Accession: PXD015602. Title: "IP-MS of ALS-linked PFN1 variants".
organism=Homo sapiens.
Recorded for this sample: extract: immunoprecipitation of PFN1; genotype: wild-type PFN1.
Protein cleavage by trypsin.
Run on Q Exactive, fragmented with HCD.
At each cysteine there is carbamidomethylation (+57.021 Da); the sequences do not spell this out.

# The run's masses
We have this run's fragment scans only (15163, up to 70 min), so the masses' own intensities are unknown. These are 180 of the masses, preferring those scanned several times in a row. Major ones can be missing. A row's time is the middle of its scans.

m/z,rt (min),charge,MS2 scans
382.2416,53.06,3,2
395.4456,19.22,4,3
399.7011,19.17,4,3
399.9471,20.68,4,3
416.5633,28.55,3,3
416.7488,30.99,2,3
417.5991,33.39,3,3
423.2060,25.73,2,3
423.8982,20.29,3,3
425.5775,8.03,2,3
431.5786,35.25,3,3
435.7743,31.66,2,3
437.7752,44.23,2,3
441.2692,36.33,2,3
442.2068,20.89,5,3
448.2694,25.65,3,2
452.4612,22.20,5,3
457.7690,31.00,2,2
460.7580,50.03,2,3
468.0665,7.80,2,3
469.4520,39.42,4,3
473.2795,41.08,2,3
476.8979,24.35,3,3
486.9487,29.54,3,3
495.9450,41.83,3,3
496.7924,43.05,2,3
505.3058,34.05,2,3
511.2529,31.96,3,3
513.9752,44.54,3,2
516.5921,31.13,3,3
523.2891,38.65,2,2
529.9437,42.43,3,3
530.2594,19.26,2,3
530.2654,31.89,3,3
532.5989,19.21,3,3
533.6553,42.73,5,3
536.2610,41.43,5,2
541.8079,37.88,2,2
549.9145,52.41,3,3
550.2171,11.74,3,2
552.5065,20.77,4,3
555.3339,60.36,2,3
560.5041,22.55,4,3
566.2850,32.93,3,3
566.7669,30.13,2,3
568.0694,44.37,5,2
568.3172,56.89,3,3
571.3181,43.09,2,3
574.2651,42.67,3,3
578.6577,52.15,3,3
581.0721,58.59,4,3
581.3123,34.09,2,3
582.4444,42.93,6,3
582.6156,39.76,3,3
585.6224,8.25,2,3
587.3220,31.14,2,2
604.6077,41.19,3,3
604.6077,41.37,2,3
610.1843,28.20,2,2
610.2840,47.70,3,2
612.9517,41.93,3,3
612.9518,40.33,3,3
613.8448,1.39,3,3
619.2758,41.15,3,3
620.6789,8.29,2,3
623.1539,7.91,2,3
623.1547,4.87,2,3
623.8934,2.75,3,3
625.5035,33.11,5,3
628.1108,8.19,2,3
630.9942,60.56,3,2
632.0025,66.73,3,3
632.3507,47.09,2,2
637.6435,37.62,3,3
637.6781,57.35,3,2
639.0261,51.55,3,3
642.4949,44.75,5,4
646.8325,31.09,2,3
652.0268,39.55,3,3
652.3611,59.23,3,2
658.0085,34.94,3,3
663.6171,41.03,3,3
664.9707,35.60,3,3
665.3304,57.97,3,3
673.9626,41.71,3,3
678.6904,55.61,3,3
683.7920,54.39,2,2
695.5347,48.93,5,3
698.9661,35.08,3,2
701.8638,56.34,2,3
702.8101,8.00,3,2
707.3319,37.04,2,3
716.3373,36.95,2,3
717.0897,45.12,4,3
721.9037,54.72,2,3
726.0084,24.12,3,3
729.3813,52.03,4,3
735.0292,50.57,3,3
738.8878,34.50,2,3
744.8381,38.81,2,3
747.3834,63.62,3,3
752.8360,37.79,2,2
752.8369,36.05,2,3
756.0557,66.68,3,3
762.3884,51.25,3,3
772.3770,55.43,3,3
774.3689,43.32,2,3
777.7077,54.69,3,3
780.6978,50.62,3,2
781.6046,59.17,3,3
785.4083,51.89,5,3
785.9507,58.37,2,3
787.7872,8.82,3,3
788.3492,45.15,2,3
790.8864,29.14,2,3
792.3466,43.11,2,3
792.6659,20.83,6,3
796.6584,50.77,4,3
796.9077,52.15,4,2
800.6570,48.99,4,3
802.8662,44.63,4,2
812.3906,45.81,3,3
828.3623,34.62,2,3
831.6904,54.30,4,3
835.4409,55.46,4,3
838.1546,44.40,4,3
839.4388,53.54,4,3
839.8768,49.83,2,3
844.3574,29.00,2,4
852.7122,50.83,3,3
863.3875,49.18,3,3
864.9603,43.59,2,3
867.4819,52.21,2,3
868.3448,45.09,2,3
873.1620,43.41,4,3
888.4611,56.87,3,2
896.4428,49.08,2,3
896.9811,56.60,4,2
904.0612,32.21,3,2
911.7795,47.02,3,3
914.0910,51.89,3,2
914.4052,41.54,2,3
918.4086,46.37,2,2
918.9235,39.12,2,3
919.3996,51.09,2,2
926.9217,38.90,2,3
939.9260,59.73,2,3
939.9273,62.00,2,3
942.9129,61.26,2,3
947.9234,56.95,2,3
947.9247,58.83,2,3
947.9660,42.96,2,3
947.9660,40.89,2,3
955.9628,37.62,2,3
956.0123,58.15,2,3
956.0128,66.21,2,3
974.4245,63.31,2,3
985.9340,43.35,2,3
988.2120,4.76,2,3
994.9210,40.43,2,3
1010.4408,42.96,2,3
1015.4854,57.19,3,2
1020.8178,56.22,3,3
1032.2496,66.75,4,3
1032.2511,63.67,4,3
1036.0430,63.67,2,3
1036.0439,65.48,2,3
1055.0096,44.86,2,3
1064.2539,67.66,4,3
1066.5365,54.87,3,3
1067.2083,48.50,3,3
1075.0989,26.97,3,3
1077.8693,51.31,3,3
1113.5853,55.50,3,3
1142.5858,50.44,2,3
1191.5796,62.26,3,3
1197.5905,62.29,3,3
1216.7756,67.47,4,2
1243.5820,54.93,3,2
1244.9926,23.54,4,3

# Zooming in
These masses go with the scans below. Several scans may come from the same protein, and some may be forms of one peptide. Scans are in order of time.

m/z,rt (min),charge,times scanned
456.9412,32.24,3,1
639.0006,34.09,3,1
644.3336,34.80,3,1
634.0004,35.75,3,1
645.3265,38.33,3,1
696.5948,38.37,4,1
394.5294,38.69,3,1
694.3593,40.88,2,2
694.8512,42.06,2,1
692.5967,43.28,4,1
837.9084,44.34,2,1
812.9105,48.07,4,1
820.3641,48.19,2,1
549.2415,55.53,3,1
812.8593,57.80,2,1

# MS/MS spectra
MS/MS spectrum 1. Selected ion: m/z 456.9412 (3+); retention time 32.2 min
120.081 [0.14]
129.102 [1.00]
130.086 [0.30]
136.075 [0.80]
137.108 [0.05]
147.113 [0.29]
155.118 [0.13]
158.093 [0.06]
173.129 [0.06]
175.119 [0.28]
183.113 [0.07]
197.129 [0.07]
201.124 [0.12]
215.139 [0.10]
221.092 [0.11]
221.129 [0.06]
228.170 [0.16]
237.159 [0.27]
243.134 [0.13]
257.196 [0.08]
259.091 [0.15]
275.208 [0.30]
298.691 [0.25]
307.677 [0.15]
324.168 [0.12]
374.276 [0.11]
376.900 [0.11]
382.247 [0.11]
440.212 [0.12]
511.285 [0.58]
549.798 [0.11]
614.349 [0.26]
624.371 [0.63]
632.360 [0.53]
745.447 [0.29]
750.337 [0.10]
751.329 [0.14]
Top hit: [+26.0157]-VKQELLEEVKK
Confidence in the match: very likely, 85%
Close rivals: none of these (long shot, 15%)
Fragment ions:
y1-H2O	129.10
b5	624.37
b4	511.29
y5	632.36
y1-NH3	130.09
y2	275.21
y6	745.45
y1	147.11
b2-NH3	237.16
y5-H2O	614.35
VK internal	228.17
EE internal	259.09
y5-H2O²⁺	307.68
EL internal	243.13
b3	382.25
y3	374.28
EL-CO internal	215.14
y2-H2O	257.20
b3-NH3²⁺	183.11

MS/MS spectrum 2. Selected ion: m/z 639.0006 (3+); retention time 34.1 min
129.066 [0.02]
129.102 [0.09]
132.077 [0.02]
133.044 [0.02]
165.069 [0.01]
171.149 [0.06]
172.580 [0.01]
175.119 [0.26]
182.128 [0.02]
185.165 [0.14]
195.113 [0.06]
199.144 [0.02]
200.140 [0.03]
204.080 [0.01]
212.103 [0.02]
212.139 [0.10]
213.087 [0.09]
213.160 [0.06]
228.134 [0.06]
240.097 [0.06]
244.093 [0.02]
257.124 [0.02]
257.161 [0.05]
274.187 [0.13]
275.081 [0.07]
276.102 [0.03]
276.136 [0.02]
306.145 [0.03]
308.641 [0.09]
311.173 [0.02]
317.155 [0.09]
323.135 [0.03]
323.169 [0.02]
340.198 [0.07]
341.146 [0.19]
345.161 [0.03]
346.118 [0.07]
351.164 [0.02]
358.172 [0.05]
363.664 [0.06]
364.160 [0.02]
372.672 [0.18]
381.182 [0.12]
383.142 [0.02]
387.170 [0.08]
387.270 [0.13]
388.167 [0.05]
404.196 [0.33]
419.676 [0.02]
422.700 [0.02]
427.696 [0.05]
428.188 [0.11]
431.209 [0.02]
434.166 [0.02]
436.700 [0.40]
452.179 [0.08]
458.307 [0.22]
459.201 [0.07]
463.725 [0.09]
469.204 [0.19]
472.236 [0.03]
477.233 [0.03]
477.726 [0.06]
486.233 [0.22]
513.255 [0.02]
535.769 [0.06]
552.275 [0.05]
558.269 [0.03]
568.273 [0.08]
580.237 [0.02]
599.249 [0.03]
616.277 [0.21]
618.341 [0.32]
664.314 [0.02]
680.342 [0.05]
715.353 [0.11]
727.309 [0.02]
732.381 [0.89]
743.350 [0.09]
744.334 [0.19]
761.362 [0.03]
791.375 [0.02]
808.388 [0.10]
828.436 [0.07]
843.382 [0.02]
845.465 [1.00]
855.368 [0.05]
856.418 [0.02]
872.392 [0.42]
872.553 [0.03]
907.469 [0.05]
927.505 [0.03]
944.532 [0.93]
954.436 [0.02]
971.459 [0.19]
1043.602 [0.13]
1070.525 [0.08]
Top hit: KM[+15.9949]QPDQQVVINCAIVR
Confidence in the match: near certain, 99%
Fragment ions:
y7	845.47
y8	944.53
y6	732.38
b7	872.39
b7²⁺	436.70
b3	404.20
y5	618.34
y1	175.12
y4	458.31
b8²⁺	486.23
b5	616.28
QPD internal	341.15
b8	971.46
QPDQ internal	469.20
b6	744.33
b6²⁺	372.67
VI-CO internal	185.17
y2	274.19
y9	1043.60
y3	387.27
y6-NH3	715.35
b7-NH3²⁺	428.19
b2-CH4SO	212.14
PD internal	213.09
b5²⁺	308.64
b9	1070.53
PDQQV internal	568.27
b3-NH3	387.17
NC internal	275.08
INCA internal	459.20
b3-CH4SO	340.20
y7-NH3	828.44
NCA internal	346.12
b8-NH3²⁺	477.73
VV-CO internal	171.15
b6-H2O²⁺	363.66
b9²⁺	535.77
QV internal	228.13
VI internal	213.16
INC internal	388.17
b7-NH3	855.37
b5-CH4SO	552.28
y2-NH3	257.16
b7-H2O²⁺	427.70
y8-NH3	927.51
M[+15.9949]Q internal	276.10
QV-CO internal	200.14
CAI internal	345.16
b5-NH3	599.25
b8-H2O²⁺	477.23
b6-NH3²⁺	364.16
QQ internal	257.12
b8-NH3	954.44
b6-NH3	727.31
VV internal	199.14
b2	276.14
immonium C(cam)	133.04
DQ internal	244.09

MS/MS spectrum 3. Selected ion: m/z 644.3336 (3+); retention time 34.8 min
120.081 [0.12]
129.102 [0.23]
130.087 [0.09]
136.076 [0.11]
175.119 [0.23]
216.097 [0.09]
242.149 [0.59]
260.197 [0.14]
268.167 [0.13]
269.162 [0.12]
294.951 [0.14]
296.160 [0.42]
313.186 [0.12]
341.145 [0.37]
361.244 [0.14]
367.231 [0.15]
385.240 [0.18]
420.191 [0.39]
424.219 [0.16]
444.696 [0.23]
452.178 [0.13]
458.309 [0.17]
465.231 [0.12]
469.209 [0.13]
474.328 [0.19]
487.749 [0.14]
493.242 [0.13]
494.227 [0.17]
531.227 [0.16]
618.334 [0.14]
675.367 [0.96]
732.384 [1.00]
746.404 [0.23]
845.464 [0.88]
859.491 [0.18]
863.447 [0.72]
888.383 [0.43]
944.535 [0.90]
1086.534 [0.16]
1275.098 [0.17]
Compared with scan 2, this peptide measures about 16.00 Da heavier. The peaks in common include scan 2's y1, y4, y5, y6, y7 and y8. Moved by the same mass, divided by the ion's charge: that scan's b3 to 420.19, b7 to 888.38, b7²⁺ to 444.70, b8²⁺ to 494.23, b9 to 1086.53.
Top hit: KM[+31.9898]QPDQQVVINCAIVR
Confidence in the match: very likely, 85%
Close rivals: none of these (long shot, 15%)
Fragment ions:
y6	732.38
y8	944.54
y7	845.46
b7	888.38
b3	420.19
QPD internal	341.15
y1	175.12
b7²⁺	444.70
b8²⁺	494.23
y4	458.31
b9	1086.53
y5	618.33

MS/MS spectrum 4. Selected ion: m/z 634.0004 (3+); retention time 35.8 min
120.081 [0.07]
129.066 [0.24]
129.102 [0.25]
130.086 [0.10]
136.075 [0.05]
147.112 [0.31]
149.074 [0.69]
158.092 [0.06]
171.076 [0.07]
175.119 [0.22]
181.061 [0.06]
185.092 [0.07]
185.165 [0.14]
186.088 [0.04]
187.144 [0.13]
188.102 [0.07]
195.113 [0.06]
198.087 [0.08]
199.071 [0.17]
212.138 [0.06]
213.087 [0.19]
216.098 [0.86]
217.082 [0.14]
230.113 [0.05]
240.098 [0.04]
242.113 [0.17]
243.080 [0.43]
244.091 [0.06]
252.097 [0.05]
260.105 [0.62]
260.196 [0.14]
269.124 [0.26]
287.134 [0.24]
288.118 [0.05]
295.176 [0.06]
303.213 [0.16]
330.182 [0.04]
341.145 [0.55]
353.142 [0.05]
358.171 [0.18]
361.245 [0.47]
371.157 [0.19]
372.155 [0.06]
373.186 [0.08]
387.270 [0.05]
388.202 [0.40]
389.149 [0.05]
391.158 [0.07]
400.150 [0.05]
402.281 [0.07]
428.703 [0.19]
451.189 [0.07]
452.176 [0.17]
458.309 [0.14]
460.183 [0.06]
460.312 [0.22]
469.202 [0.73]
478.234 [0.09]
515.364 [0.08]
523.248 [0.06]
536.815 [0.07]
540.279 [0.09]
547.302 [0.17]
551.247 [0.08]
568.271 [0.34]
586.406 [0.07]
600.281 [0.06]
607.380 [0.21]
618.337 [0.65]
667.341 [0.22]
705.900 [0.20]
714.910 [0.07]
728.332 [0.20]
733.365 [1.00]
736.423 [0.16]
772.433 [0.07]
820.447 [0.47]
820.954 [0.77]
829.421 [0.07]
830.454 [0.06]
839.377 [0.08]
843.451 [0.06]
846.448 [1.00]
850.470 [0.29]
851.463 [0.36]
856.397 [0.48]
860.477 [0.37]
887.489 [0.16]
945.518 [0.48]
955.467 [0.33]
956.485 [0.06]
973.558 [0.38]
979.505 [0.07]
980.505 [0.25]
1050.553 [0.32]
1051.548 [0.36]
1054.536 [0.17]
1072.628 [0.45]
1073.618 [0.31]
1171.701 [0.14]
Against scan 2, the neutral mass is about 15.00 Da lighter. The peaks in common include scan 2's y1, y3, y4 and y5.
Top hit: KMQPDQQVVIN[+0.9840]CAIVR
Confidence in the match: very likely, 90%
Fragment ions:
y7	846.45
y6	733.37
QPDQ internal	469.20
y5	618.34
QPD internal	341.15
y8	945.52
b7	856.40
b3	388.20
PDQQV internal	568.27
b8	955.47
PDQQVV internal	667.34
y1	175.12
b6	728.33
b7²⁺	428.70
b9	1054.54
y4	458.31
b8²⁺	478.23
b7-NH3	839.38
y7-NH3	829.42
b5	600.28
y1-NH3	158.09
IN[+0.9840]CA internal	460.18
IN[+0.9840]C internal	389.15
y3	387.27
b3-NH3²⁺	186.09

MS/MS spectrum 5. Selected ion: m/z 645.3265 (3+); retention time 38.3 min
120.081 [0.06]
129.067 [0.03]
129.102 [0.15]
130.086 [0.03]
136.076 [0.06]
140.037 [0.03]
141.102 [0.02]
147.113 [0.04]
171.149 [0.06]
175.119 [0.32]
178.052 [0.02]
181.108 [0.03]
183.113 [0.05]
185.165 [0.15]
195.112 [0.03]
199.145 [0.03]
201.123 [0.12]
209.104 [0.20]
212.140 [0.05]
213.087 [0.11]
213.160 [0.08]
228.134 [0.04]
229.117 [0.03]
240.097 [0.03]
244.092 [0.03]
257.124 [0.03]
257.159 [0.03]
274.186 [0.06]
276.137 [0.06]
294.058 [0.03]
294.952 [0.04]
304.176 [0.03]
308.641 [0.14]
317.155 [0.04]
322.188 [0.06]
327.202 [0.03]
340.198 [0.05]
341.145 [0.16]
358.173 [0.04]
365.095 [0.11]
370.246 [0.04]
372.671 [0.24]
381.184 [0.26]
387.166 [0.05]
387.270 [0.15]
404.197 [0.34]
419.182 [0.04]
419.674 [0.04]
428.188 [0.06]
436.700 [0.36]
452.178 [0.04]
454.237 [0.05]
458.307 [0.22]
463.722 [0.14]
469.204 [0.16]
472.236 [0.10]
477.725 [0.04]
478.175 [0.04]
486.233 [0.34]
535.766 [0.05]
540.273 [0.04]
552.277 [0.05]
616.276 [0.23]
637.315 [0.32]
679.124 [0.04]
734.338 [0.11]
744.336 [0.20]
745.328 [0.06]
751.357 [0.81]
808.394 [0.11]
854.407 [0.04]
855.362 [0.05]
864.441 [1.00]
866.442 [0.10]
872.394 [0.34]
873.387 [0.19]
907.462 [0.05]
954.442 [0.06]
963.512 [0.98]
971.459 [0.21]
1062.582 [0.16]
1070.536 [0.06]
Top hit: KSTGFETLVVTSEDGITK with a sodium ion in place of a proton (+21.982 Da); the site is not settled
Confidence in the match: toss-up, 40%
Close rivals: none of these (toss-up, 60%)
Fragment ions:
b8	864.44
b9	963.51
b7	751.36
y8²⁺	436.70
y8	872.39
y9²⁺	486.23
y9	971.46
b10	1062.58
y1-H2O	129.10
LV-CO internal	185.17
y4-NH3²⁺	201.12
b7-NH3	734.34
LV internal	213.16
y8-NH3²⁺	428.19
y9-NH3	954.44
immonium F	120.08
VV-CO internal	171.15
y10	1070.54
y10²⁺	535.77
y8-NH3	855.36
y9-NH3²⁺	477.73
y1	147.11
y1-NH3	130.09
VV internal	199.15

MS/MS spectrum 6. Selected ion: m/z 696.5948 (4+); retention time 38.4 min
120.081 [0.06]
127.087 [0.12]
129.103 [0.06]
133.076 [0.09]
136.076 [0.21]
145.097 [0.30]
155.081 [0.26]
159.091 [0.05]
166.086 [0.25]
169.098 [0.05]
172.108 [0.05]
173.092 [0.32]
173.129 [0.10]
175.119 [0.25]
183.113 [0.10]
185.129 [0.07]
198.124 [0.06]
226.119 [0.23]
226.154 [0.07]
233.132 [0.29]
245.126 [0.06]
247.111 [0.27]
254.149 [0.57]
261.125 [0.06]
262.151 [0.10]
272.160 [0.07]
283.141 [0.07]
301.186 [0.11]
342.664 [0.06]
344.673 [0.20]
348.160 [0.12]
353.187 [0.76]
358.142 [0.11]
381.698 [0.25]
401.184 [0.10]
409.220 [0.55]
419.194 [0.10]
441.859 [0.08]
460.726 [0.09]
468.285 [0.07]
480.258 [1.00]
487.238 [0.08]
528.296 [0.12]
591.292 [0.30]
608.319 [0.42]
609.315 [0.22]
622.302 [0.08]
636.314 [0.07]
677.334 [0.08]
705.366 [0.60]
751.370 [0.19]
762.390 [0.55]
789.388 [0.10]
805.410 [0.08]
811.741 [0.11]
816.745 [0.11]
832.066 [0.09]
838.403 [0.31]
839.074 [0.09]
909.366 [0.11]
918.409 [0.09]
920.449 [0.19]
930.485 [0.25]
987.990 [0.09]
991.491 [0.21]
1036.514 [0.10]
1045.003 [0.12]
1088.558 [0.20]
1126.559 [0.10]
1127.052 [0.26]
Top hit: ATVM[+15.9949]LYDDGNKRW[+15.9949]LPAGTGPQAFSR
Confidence in the match: likely, 70%
Close rivals: none of these (long shot, 30%)
Fragment ions:
y4	480.26
y6²⁺	353.19
y6	705.37
b3-H2O	254.15
y3	409.22
y7	762.39
y5	608.32
b2	173.09
y5-NH3	591.29
a2	145.10
M[+15.9949]L-CO internal	233.13
VM[+15.9949] internal	247.11
y20²⁺ isotope	1127.05
b2-H2O	155.08
y1	175.12
y7²⁺	381.70
PQ internal	226.12
y10	991.49
immonium Y	136.08
y6-NH3²⁺	344.67
y11	1088.56
y20³⁺	751.37
y9	920.45
TVM[+15.9949] internal	348.16
y19²⁺	1045.00
y20²⁺	1126.56
b4-H2O	401.18
y2	262.15
y19-NH3²⁺	1036.51
b4	419.19
y9²⁺	460.73
y10-H2O²⁺	487.24
b6-H2O	677.33
b5-CH4SO	468.29
b3	272.16
GPQ internal	283.14
PQ-CO internal	198.12
y2-NH3	245.13
immonium F	120.08
M[+15.9949]L internal	261.13
immonium W	159.09
PA internal	169.10

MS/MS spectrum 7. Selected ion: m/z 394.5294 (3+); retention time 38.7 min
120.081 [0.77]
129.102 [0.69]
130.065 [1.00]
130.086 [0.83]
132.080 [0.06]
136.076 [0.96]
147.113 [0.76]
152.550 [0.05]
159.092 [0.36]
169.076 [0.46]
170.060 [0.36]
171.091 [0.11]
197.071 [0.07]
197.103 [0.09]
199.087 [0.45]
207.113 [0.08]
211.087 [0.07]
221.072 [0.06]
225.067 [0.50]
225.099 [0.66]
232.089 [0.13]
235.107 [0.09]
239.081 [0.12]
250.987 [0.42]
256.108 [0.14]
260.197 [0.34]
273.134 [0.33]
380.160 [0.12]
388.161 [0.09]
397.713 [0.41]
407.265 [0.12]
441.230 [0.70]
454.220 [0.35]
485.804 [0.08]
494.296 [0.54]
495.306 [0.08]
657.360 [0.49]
Top hit: NWSHYSFLK
Confidence in the match: near certain, 99%
Fragment ions:
immonium Y	136.08
y1-NH3	130.09
immonium F	120.08
y1	147.11
y7²⁺	441.23
y1-H2O	129.10
SH internal	225.10
y4	494.30
y5	657.36
y6²⁺	397.71
immonium W	159.09
y2	260.20
a2	273.13
y3	407.27
SH-CO internal	197.10
SF internal	235.11
b3	388.16
SF-CO internal	207.11

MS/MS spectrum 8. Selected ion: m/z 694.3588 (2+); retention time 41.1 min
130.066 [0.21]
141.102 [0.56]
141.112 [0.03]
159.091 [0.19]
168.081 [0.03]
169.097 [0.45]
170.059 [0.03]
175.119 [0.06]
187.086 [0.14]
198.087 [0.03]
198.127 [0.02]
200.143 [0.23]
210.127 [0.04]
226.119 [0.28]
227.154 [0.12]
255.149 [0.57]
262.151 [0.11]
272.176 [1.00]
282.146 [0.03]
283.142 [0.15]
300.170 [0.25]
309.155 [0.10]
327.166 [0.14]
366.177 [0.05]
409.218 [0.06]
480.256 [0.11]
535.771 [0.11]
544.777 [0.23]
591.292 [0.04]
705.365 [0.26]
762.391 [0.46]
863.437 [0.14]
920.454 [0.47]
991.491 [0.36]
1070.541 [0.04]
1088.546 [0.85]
Top hit: WLPAGTGPQAFSR
Confidence in the match: near certain, 99%
Fragment ions:
a2	272.18
y11	1088.55
PA-CO internal	141.10
y9	920.45
y7	762.39
PA internal	169.10
y10	991.49
PQ internal	226.12
y6	705.37
b2	300.17
y11²⁺	544.78
immonium W	159.09
GPQ internal	283.14
PAGT internal	327.17
y8	863.44
y11-H2O²⁺	535.77
y2	262.15
y4	480.26
y3	409.22
y1	175.12
y11-H2O	1070.54
y5-NH3	591.29

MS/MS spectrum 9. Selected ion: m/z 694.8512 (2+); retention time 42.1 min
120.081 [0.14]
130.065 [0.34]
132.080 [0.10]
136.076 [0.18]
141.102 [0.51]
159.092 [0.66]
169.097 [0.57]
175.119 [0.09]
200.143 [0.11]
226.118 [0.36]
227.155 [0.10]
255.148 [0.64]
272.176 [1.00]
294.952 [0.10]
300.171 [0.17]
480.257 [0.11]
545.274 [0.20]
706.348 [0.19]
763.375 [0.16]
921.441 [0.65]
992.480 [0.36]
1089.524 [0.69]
Against scan 8, this peptide measures about 0.98 Da heavier. Recurring here: that scan's b2, y1 and y4. Shifted by that mass: scan 8's y6 to 706.35, y7 to 763.38, y9 to 921.44, y10 to 992.48, y11 to 1089.52.
Top hit: WLPAGTGPQ[+0.9840]AFSR
Confidence in the match: very likely, 95%
Fragment ions:
a2	272.18
y11	1089.52
immonium W	159.09
y9	921.44
PA internal	169.10
PA-CO internal	141.10
PAG internal	226.12
y10	992.48
y11²⁺	545.27
y6	706.35
b2	300.17
y7	763.38
immonium F	120.08
y4	480.26
y1	175.12

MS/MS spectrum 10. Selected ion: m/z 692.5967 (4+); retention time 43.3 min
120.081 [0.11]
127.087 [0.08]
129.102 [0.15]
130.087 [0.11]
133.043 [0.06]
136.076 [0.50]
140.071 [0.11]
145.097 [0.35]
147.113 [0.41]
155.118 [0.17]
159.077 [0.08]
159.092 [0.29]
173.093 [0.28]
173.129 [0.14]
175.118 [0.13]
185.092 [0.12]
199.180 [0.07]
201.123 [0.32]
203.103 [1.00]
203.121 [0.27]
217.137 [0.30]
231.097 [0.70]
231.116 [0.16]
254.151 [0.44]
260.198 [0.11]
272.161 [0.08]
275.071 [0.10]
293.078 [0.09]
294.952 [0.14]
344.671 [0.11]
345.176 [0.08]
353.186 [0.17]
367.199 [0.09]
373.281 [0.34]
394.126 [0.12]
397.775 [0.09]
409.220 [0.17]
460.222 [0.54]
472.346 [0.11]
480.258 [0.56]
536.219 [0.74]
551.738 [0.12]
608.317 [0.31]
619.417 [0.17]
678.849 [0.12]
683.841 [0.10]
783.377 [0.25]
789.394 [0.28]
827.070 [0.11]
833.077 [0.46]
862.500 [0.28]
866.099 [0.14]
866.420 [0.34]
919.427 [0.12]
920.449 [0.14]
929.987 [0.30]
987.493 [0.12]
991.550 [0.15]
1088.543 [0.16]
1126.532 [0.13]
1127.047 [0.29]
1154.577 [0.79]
Relative to scan 8, this peptide measures about 1379.65 Da heavier. Recurring here: that scan's y1, y3, y4, y9 and y11.
Top hit: ATVMLYDDGNKRW[+15.9949]LPAGTGPQAFSR
Confidence in the match: toss-up, 60%
Close rivals: none of these (toss-up, 40%)
Fragment ions:
y4	480.26
immonium Y	136.08
b3-H2O	254.15
a2	145.10
y5	608.32
y17²⁺	929.99
immonium W	159.09
b2	173.09
y6²⁺	353.19
y3	409.22
y11	1088.54
y9	920.45
y20²⁺	1126.53
y1	175.12
y18²⁺	987.49
YDD internal	394.13
y6-NH3²⁺	344.67
immonium F	120.08
b3	272.16

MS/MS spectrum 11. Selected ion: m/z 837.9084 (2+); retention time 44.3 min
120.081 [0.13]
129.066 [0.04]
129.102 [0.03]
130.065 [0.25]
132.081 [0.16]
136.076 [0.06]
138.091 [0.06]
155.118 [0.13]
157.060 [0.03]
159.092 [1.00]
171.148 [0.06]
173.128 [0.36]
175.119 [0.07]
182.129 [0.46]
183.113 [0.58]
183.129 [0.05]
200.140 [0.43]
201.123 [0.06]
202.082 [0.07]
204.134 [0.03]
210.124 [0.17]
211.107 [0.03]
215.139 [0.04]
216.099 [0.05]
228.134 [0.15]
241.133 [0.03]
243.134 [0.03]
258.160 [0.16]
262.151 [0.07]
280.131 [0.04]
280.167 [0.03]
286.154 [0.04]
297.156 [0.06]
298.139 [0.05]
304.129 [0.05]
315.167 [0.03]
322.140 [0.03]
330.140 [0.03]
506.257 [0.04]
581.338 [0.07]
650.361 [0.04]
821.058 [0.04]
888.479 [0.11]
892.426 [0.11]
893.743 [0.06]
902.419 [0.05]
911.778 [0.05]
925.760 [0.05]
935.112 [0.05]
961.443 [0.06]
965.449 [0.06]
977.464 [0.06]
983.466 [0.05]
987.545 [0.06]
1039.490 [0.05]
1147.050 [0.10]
Top hit: unidentified

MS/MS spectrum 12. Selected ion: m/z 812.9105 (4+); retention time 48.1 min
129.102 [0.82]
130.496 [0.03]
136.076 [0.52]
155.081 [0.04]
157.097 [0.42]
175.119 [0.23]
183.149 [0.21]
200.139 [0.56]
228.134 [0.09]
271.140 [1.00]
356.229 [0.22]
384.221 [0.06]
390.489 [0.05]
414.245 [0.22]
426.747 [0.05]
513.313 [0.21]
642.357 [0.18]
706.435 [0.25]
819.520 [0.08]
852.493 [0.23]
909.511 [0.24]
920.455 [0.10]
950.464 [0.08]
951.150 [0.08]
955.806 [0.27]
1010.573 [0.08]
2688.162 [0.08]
Top hit: no peptide assigned

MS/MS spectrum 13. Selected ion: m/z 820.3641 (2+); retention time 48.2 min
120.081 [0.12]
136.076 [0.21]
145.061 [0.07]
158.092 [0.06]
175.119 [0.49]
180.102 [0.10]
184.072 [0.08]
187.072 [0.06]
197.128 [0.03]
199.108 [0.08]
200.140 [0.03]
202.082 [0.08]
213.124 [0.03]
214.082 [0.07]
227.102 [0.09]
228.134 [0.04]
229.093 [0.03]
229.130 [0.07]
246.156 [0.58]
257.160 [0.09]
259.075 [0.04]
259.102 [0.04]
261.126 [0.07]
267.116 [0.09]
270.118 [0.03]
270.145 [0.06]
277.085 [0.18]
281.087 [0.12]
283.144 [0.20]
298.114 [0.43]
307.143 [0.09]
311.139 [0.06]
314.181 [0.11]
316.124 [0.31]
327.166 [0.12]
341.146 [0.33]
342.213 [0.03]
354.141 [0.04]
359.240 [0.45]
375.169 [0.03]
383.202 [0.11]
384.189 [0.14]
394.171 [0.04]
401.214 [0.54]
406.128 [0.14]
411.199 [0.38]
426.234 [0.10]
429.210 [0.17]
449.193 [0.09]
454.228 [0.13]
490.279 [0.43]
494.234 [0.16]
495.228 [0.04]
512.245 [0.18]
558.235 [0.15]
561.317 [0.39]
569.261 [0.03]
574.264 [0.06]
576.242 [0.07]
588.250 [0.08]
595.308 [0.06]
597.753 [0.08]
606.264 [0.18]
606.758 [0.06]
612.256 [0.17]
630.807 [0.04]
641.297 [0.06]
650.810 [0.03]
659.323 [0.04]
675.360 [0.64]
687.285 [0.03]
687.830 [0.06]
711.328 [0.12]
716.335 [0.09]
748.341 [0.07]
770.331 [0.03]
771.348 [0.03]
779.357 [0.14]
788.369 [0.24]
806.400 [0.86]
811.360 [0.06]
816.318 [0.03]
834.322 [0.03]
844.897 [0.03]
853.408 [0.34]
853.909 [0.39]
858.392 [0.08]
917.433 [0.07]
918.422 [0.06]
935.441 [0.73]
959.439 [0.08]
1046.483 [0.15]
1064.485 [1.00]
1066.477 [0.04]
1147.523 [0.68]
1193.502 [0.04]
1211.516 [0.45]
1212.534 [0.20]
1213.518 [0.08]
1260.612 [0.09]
Top hit: SGGGGLM[+15.9949]EEMNAMLAR
Confidence in the match: near certain, 99%
Fragment ions:
y9	1064.49
y7	806.40
y8	935.44
y10-CH4SO	1147.52
y6	675.36
y2	246.16
a6	401.21
y1	175.12
y10	1211.52
y3	359.24
b5-H2O	298.11
y4	490.28
y5	561.32
b6-H2O	411.20
b5	316.12
prec-CH4SO²⁺	788.37
y10²⁺	606.26
M[+15.9949]E internal	277.09
b7-CH4SO	512.25
b6	429.21
b7-H2O	558.24
y9-H2O	1046.48
M[+15.9949]EE internal	406.13
y14-CH4SO²⁺	716.34
y11-CH4SO	1260.61
b3-H2O	184.07
b3	202.08
y10-NH3²⁺	597.75
LM[+15.9949] internal	261.13
b2	145.06
y8-H2O	917.43
y14²⁺	748.34
b7	576.24
y2-NH3	229.13
y1-NH3	158.09
prec-H2O²⁺	811.36
y8-NH3	918.42
y10-CH4SO²⁺	574.26
GGL internal	228.13
b4	259.10
y10-H2O	1193.50
M[+15.9949]E-H2O internal	259.08
y3-NH3	342.21
b9	834.32
b9-CH4SO	770.33
b9-H2O	816.32
GGLM[+15.9949] internal	375.17
GGGG internal	229.09

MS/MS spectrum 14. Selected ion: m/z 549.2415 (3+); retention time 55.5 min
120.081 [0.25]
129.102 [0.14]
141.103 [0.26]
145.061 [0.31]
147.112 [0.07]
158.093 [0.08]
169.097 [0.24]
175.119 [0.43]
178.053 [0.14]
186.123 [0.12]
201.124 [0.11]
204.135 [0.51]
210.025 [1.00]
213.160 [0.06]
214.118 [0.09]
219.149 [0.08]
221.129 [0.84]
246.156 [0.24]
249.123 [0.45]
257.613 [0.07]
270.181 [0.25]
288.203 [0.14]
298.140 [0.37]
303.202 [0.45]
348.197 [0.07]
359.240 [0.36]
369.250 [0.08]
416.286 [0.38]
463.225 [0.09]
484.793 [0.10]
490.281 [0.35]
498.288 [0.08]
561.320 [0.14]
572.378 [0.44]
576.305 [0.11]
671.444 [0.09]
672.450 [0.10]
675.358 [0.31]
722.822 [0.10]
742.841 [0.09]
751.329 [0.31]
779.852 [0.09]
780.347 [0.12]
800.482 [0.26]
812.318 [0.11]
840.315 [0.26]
Against scan 13, the neutral mass is about 5.99 Da heavier. Recurring here: that scan's b2, y1, y2, y3, y4, y5 and y6. Shifted by that mass, divided by the ion's charge: scan 13's b9 to 840.32, y14²⁺ to 751.33.
Top hit: SGGGGLMEEMNAMLAR, carrying a sodium ion in place of a proton (+21.982 Da) at an undetermined site
Confidence in the match: very likely, 90%
Fragment ions:
y1	175.12
y3	359.24
y4	490.28
b2	145.06
y14²⁺	751.33
y6	675.36
b9	840.32
y2	246.16
y5	561.32
y15²⁺ isotope	780.35
a9	812.32
y13²⁺	722.82
y15²⁺	779.85
y1-NH3	158.09

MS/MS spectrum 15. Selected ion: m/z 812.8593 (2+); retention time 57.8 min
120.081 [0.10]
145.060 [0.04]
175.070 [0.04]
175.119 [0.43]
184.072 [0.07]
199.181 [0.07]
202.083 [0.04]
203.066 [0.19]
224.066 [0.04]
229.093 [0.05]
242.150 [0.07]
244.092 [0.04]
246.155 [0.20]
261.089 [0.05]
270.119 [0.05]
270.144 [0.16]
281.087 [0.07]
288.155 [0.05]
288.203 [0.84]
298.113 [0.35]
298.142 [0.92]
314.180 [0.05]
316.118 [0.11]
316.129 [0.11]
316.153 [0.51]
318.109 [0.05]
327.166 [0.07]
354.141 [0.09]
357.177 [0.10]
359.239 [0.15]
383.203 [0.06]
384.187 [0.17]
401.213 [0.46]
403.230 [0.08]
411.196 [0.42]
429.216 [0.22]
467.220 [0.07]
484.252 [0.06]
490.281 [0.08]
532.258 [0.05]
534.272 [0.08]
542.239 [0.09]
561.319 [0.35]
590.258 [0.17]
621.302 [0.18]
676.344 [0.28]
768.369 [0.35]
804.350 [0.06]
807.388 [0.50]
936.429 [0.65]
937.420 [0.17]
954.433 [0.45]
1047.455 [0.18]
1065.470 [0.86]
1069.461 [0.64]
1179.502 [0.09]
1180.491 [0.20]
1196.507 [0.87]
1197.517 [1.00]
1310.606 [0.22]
Compared with scan 13, the neutral mass is about 15.01 Da lighter. Shared peaks include scan 13's b3, b5, b6, y1, y2, y3, y4 and y5. Shifted by that mass: scan 13's y10 to 1196.51.
Top hit: SGGGGLMEEMN[+0.9840]AMLAR
Confidence in the match: near certain, 99%
Fragment ions:
y10 isotope	1197.52
y10	1196.51
y9	1065.47
y8	936.43
y7	807.39
a6	401.21
y1	175.12
b6-H2O	411.20
b5-H2O	298.11
y5	561.32
y6	676.34
b6	429.22
y2	246.16
y9-H2O	1047.46
y10-NH3²⁺	590.26
y3	359.24
b5	316.13
b7-H2O	542.24
y10-NH3	1179.50
y4	490.28
b3-H2O	184.07
prec-NH3²⁺	804.35
ME internal	261.09
GGGG internal	229.09
b3	202.08
b2	145.06

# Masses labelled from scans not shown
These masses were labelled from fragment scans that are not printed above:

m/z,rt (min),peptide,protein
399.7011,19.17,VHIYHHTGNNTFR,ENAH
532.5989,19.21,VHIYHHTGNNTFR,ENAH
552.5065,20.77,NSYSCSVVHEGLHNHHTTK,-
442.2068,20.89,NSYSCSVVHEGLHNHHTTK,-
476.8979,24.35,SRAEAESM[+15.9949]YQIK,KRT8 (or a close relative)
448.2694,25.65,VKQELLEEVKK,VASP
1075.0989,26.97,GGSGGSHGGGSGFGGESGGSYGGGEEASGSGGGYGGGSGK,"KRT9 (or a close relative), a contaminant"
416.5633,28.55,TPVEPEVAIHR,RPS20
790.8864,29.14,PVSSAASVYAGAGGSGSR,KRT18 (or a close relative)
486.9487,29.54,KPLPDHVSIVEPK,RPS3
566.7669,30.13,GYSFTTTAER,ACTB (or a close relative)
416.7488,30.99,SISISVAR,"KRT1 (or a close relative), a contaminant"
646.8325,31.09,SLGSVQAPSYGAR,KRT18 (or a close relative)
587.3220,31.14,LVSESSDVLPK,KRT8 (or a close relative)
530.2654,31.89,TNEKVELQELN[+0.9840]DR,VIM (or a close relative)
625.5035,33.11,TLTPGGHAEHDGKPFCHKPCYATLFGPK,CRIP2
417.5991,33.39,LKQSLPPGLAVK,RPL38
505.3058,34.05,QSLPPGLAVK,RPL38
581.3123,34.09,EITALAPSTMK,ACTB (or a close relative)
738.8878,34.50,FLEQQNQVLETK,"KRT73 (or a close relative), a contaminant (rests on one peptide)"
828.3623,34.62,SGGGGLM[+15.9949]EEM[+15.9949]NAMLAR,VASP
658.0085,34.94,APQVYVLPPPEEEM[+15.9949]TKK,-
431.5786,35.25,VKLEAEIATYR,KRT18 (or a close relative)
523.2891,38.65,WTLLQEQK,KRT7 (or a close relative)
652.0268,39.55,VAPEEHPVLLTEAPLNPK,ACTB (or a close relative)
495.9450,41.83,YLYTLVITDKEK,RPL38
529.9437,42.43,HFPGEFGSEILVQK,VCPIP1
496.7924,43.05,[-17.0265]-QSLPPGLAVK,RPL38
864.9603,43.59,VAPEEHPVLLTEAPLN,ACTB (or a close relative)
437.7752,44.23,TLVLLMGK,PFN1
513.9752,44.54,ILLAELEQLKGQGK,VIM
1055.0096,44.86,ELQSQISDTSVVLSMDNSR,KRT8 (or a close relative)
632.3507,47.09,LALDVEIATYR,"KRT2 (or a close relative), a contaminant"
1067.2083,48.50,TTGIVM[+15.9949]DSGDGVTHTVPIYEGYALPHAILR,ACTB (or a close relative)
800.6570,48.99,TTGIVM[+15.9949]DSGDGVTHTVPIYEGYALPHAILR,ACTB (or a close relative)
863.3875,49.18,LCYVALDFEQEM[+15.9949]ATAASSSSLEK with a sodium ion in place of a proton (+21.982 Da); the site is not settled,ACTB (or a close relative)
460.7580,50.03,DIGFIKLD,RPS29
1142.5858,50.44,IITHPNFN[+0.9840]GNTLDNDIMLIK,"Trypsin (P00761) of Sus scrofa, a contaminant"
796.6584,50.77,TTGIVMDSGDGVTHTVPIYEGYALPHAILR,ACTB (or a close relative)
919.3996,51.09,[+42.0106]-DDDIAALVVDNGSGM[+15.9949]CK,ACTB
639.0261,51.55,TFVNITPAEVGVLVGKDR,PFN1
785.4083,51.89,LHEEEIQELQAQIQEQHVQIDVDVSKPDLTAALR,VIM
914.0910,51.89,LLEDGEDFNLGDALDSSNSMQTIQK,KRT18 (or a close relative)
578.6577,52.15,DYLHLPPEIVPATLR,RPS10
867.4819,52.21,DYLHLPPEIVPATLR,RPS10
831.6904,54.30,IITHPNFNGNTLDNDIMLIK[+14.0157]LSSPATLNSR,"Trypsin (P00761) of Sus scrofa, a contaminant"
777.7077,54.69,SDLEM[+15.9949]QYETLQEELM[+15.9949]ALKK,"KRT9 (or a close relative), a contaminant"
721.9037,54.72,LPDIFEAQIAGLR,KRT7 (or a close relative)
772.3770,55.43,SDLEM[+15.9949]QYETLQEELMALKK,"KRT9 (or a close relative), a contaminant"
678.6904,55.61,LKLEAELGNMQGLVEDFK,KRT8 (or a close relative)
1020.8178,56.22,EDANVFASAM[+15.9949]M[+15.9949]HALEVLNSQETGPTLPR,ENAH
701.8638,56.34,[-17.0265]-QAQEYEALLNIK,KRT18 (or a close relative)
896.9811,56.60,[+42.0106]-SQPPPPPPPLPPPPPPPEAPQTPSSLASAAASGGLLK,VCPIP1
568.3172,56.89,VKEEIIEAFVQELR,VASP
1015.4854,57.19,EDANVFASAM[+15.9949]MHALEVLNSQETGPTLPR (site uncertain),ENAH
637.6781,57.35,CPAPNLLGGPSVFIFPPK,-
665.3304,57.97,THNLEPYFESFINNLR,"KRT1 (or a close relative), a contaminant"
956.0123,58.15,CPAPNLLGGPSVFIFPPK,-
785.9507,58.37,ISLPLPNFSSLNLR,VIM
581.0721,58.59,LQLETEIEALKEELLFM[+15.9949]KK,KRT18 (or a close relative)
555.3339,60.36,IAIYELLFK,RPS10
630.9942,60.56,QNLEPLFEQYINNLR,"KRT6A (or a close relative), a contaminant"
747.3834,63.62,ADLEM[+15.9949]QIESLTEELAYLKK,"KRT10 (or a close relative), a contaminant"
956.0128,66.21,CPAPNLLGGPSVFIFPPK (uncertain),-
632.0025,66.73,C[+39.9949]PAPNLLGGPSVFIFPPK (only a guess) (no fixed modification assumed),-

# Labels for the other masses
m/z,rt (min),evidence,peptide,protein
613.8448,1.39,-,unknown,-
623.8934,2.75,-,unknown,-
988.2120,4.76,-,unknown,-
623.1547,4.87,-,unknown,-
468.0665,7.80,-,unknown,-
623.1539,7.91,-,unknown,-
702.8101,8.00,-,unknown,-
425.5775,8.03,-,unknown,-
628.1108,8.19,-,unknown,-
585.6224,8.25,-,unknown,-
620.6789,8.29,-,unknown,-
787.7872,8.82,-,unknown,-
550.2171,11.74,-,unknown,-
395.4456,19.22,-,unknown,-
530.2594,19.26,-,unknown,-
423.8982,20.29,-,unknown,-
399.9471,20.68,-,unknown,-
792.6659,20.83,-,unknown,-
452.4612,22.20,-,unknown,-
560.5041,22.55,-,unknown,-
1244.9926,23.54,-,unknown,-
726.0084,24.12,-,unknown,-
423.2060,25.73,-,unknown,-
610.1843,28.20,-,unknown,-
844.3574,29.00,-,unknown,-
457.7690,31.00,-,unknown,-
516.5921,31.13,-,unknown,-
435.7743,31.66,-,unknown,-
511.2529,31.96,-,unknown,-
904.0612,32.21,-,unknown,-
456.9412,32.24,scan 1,[+26.0157]-VKQELLEEVKK,VASP
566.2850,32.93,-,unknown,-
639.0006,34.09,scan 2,KM[+15.9949]QPDQQVVINCAIVR,VASP
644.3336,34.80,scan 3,KM[+31.9898]QPDQQVVINCAIVR,VASP
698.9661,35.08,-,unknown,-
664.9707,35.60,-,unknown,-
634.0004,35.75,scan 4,KMQPDQQVVIN[+0.9840]CAIVR,VASP
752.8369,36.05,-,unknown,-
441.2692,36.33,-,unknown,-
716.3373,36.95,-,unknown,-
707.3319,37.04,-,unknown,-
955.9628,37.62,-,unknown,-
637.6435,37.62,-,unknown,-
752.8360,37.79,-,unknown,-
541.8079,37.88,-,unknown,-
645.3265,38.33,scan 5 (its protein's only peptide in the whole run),KSTGFETLVVTSEDGITK with a sodium ion in place of a proton (+21.982 Da); the site is not settled (only a guess),"ECI2, if the peptide is right (rests on one peptide)"
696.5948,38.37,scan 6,ATVM[+15.9949]LYDDGNKRW[+15.9949]LPAGTGPQAFSR (uncertain),"VASP, if the peptide is right"
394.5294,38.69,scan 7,NWSHYSFLK,TAMM41
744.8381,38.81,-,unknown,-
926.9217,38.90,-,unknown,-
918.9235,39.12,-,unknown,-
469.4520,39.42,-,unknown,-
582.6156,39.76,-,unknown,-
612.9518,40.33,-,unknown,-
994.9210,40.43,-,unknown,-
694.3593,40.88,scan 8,WLPAGTGPQAFSR,VASP
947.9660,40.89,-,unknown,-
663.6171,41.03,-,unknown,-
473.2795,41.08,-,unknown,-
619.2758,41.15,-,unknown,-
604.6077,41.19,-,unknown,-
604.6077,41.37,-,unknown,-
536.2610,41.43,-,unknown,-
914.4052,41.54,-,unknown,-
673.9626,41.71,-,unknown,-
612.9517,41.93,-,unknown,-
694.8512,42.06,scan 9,WLPAGTGPQ[+0.9840]AFSR,VASP
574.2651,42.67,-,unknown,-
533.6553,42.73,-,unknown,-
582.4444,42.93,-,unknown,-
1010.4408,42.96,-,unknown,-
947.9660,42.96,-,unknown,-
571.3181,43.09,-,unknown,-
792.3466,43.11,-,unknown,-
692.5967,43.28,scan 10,ATVMLYDDGNKRW[+15.9949]LPAGTGPQAFSR (uncertain),"VASP, if the peptide is right"
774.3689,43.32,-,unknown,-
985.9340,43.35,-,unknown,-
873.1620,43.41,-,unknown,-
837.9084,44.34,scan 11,unknown,-
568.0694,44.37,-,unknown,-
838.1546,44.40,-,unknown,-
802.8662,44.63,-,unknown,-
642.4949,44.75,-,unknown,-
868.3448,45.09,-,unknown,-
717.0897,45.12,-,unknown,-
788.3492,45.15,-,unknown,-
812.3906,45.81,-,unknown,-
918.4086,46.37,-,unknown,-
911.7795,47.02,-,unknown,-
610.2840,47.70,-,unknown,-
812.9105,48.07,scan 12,unknown,-
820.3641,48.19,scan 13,SGGGGLM[+15.9949]EEMNAMLAR,VASP
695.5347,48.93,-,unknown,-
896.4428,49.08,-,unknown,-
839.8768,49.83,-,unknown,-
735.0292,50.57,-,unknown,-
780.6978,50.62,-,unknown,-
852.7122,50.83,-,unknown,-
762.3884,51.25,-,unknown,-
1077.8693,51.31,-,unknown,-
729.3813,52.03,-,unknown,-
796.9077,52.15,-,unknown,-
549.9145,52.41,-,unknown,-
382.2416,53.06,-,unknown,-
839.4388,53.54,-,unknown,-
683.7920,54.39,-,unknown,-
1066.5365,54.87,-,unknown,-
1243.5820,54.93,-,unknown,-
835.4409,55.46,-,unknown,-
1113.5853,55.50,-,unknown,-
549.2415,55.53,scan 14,SGGGGLMEEMNAMLAR + a sodium ion in place of a proton (+21.982 Da) (site open),VASP
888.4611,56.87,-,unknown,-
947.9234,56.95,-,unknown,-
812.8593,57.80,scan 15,SGGGGLMEEMN[+0.9840]AMLAR,VASP
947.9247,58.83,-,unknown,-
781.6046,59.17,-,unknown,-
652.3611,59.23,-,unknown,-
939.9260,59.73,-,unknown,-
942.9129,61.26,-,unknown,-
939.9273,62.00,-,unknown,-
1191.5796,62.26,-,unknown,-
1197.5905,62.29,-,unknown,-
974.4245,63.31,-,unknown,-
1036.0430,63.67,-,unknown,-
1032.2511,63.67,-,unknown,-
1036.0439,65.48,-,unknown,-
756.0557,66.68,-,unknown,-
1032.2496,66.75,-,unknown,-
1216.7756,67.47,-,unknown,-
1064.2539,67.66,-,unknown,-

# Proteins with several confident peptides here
- Scans 1, 2, 3, 4, 8, 9, 13, 14 and 15: 4 peptides of Vasodilator-stimulated phosphoprotein (VASP, P50552). These scans cover residues 23-35, 53-68, 258-273 and 347-357 of its 380 residues. Scans 6 and 10 may belong here too.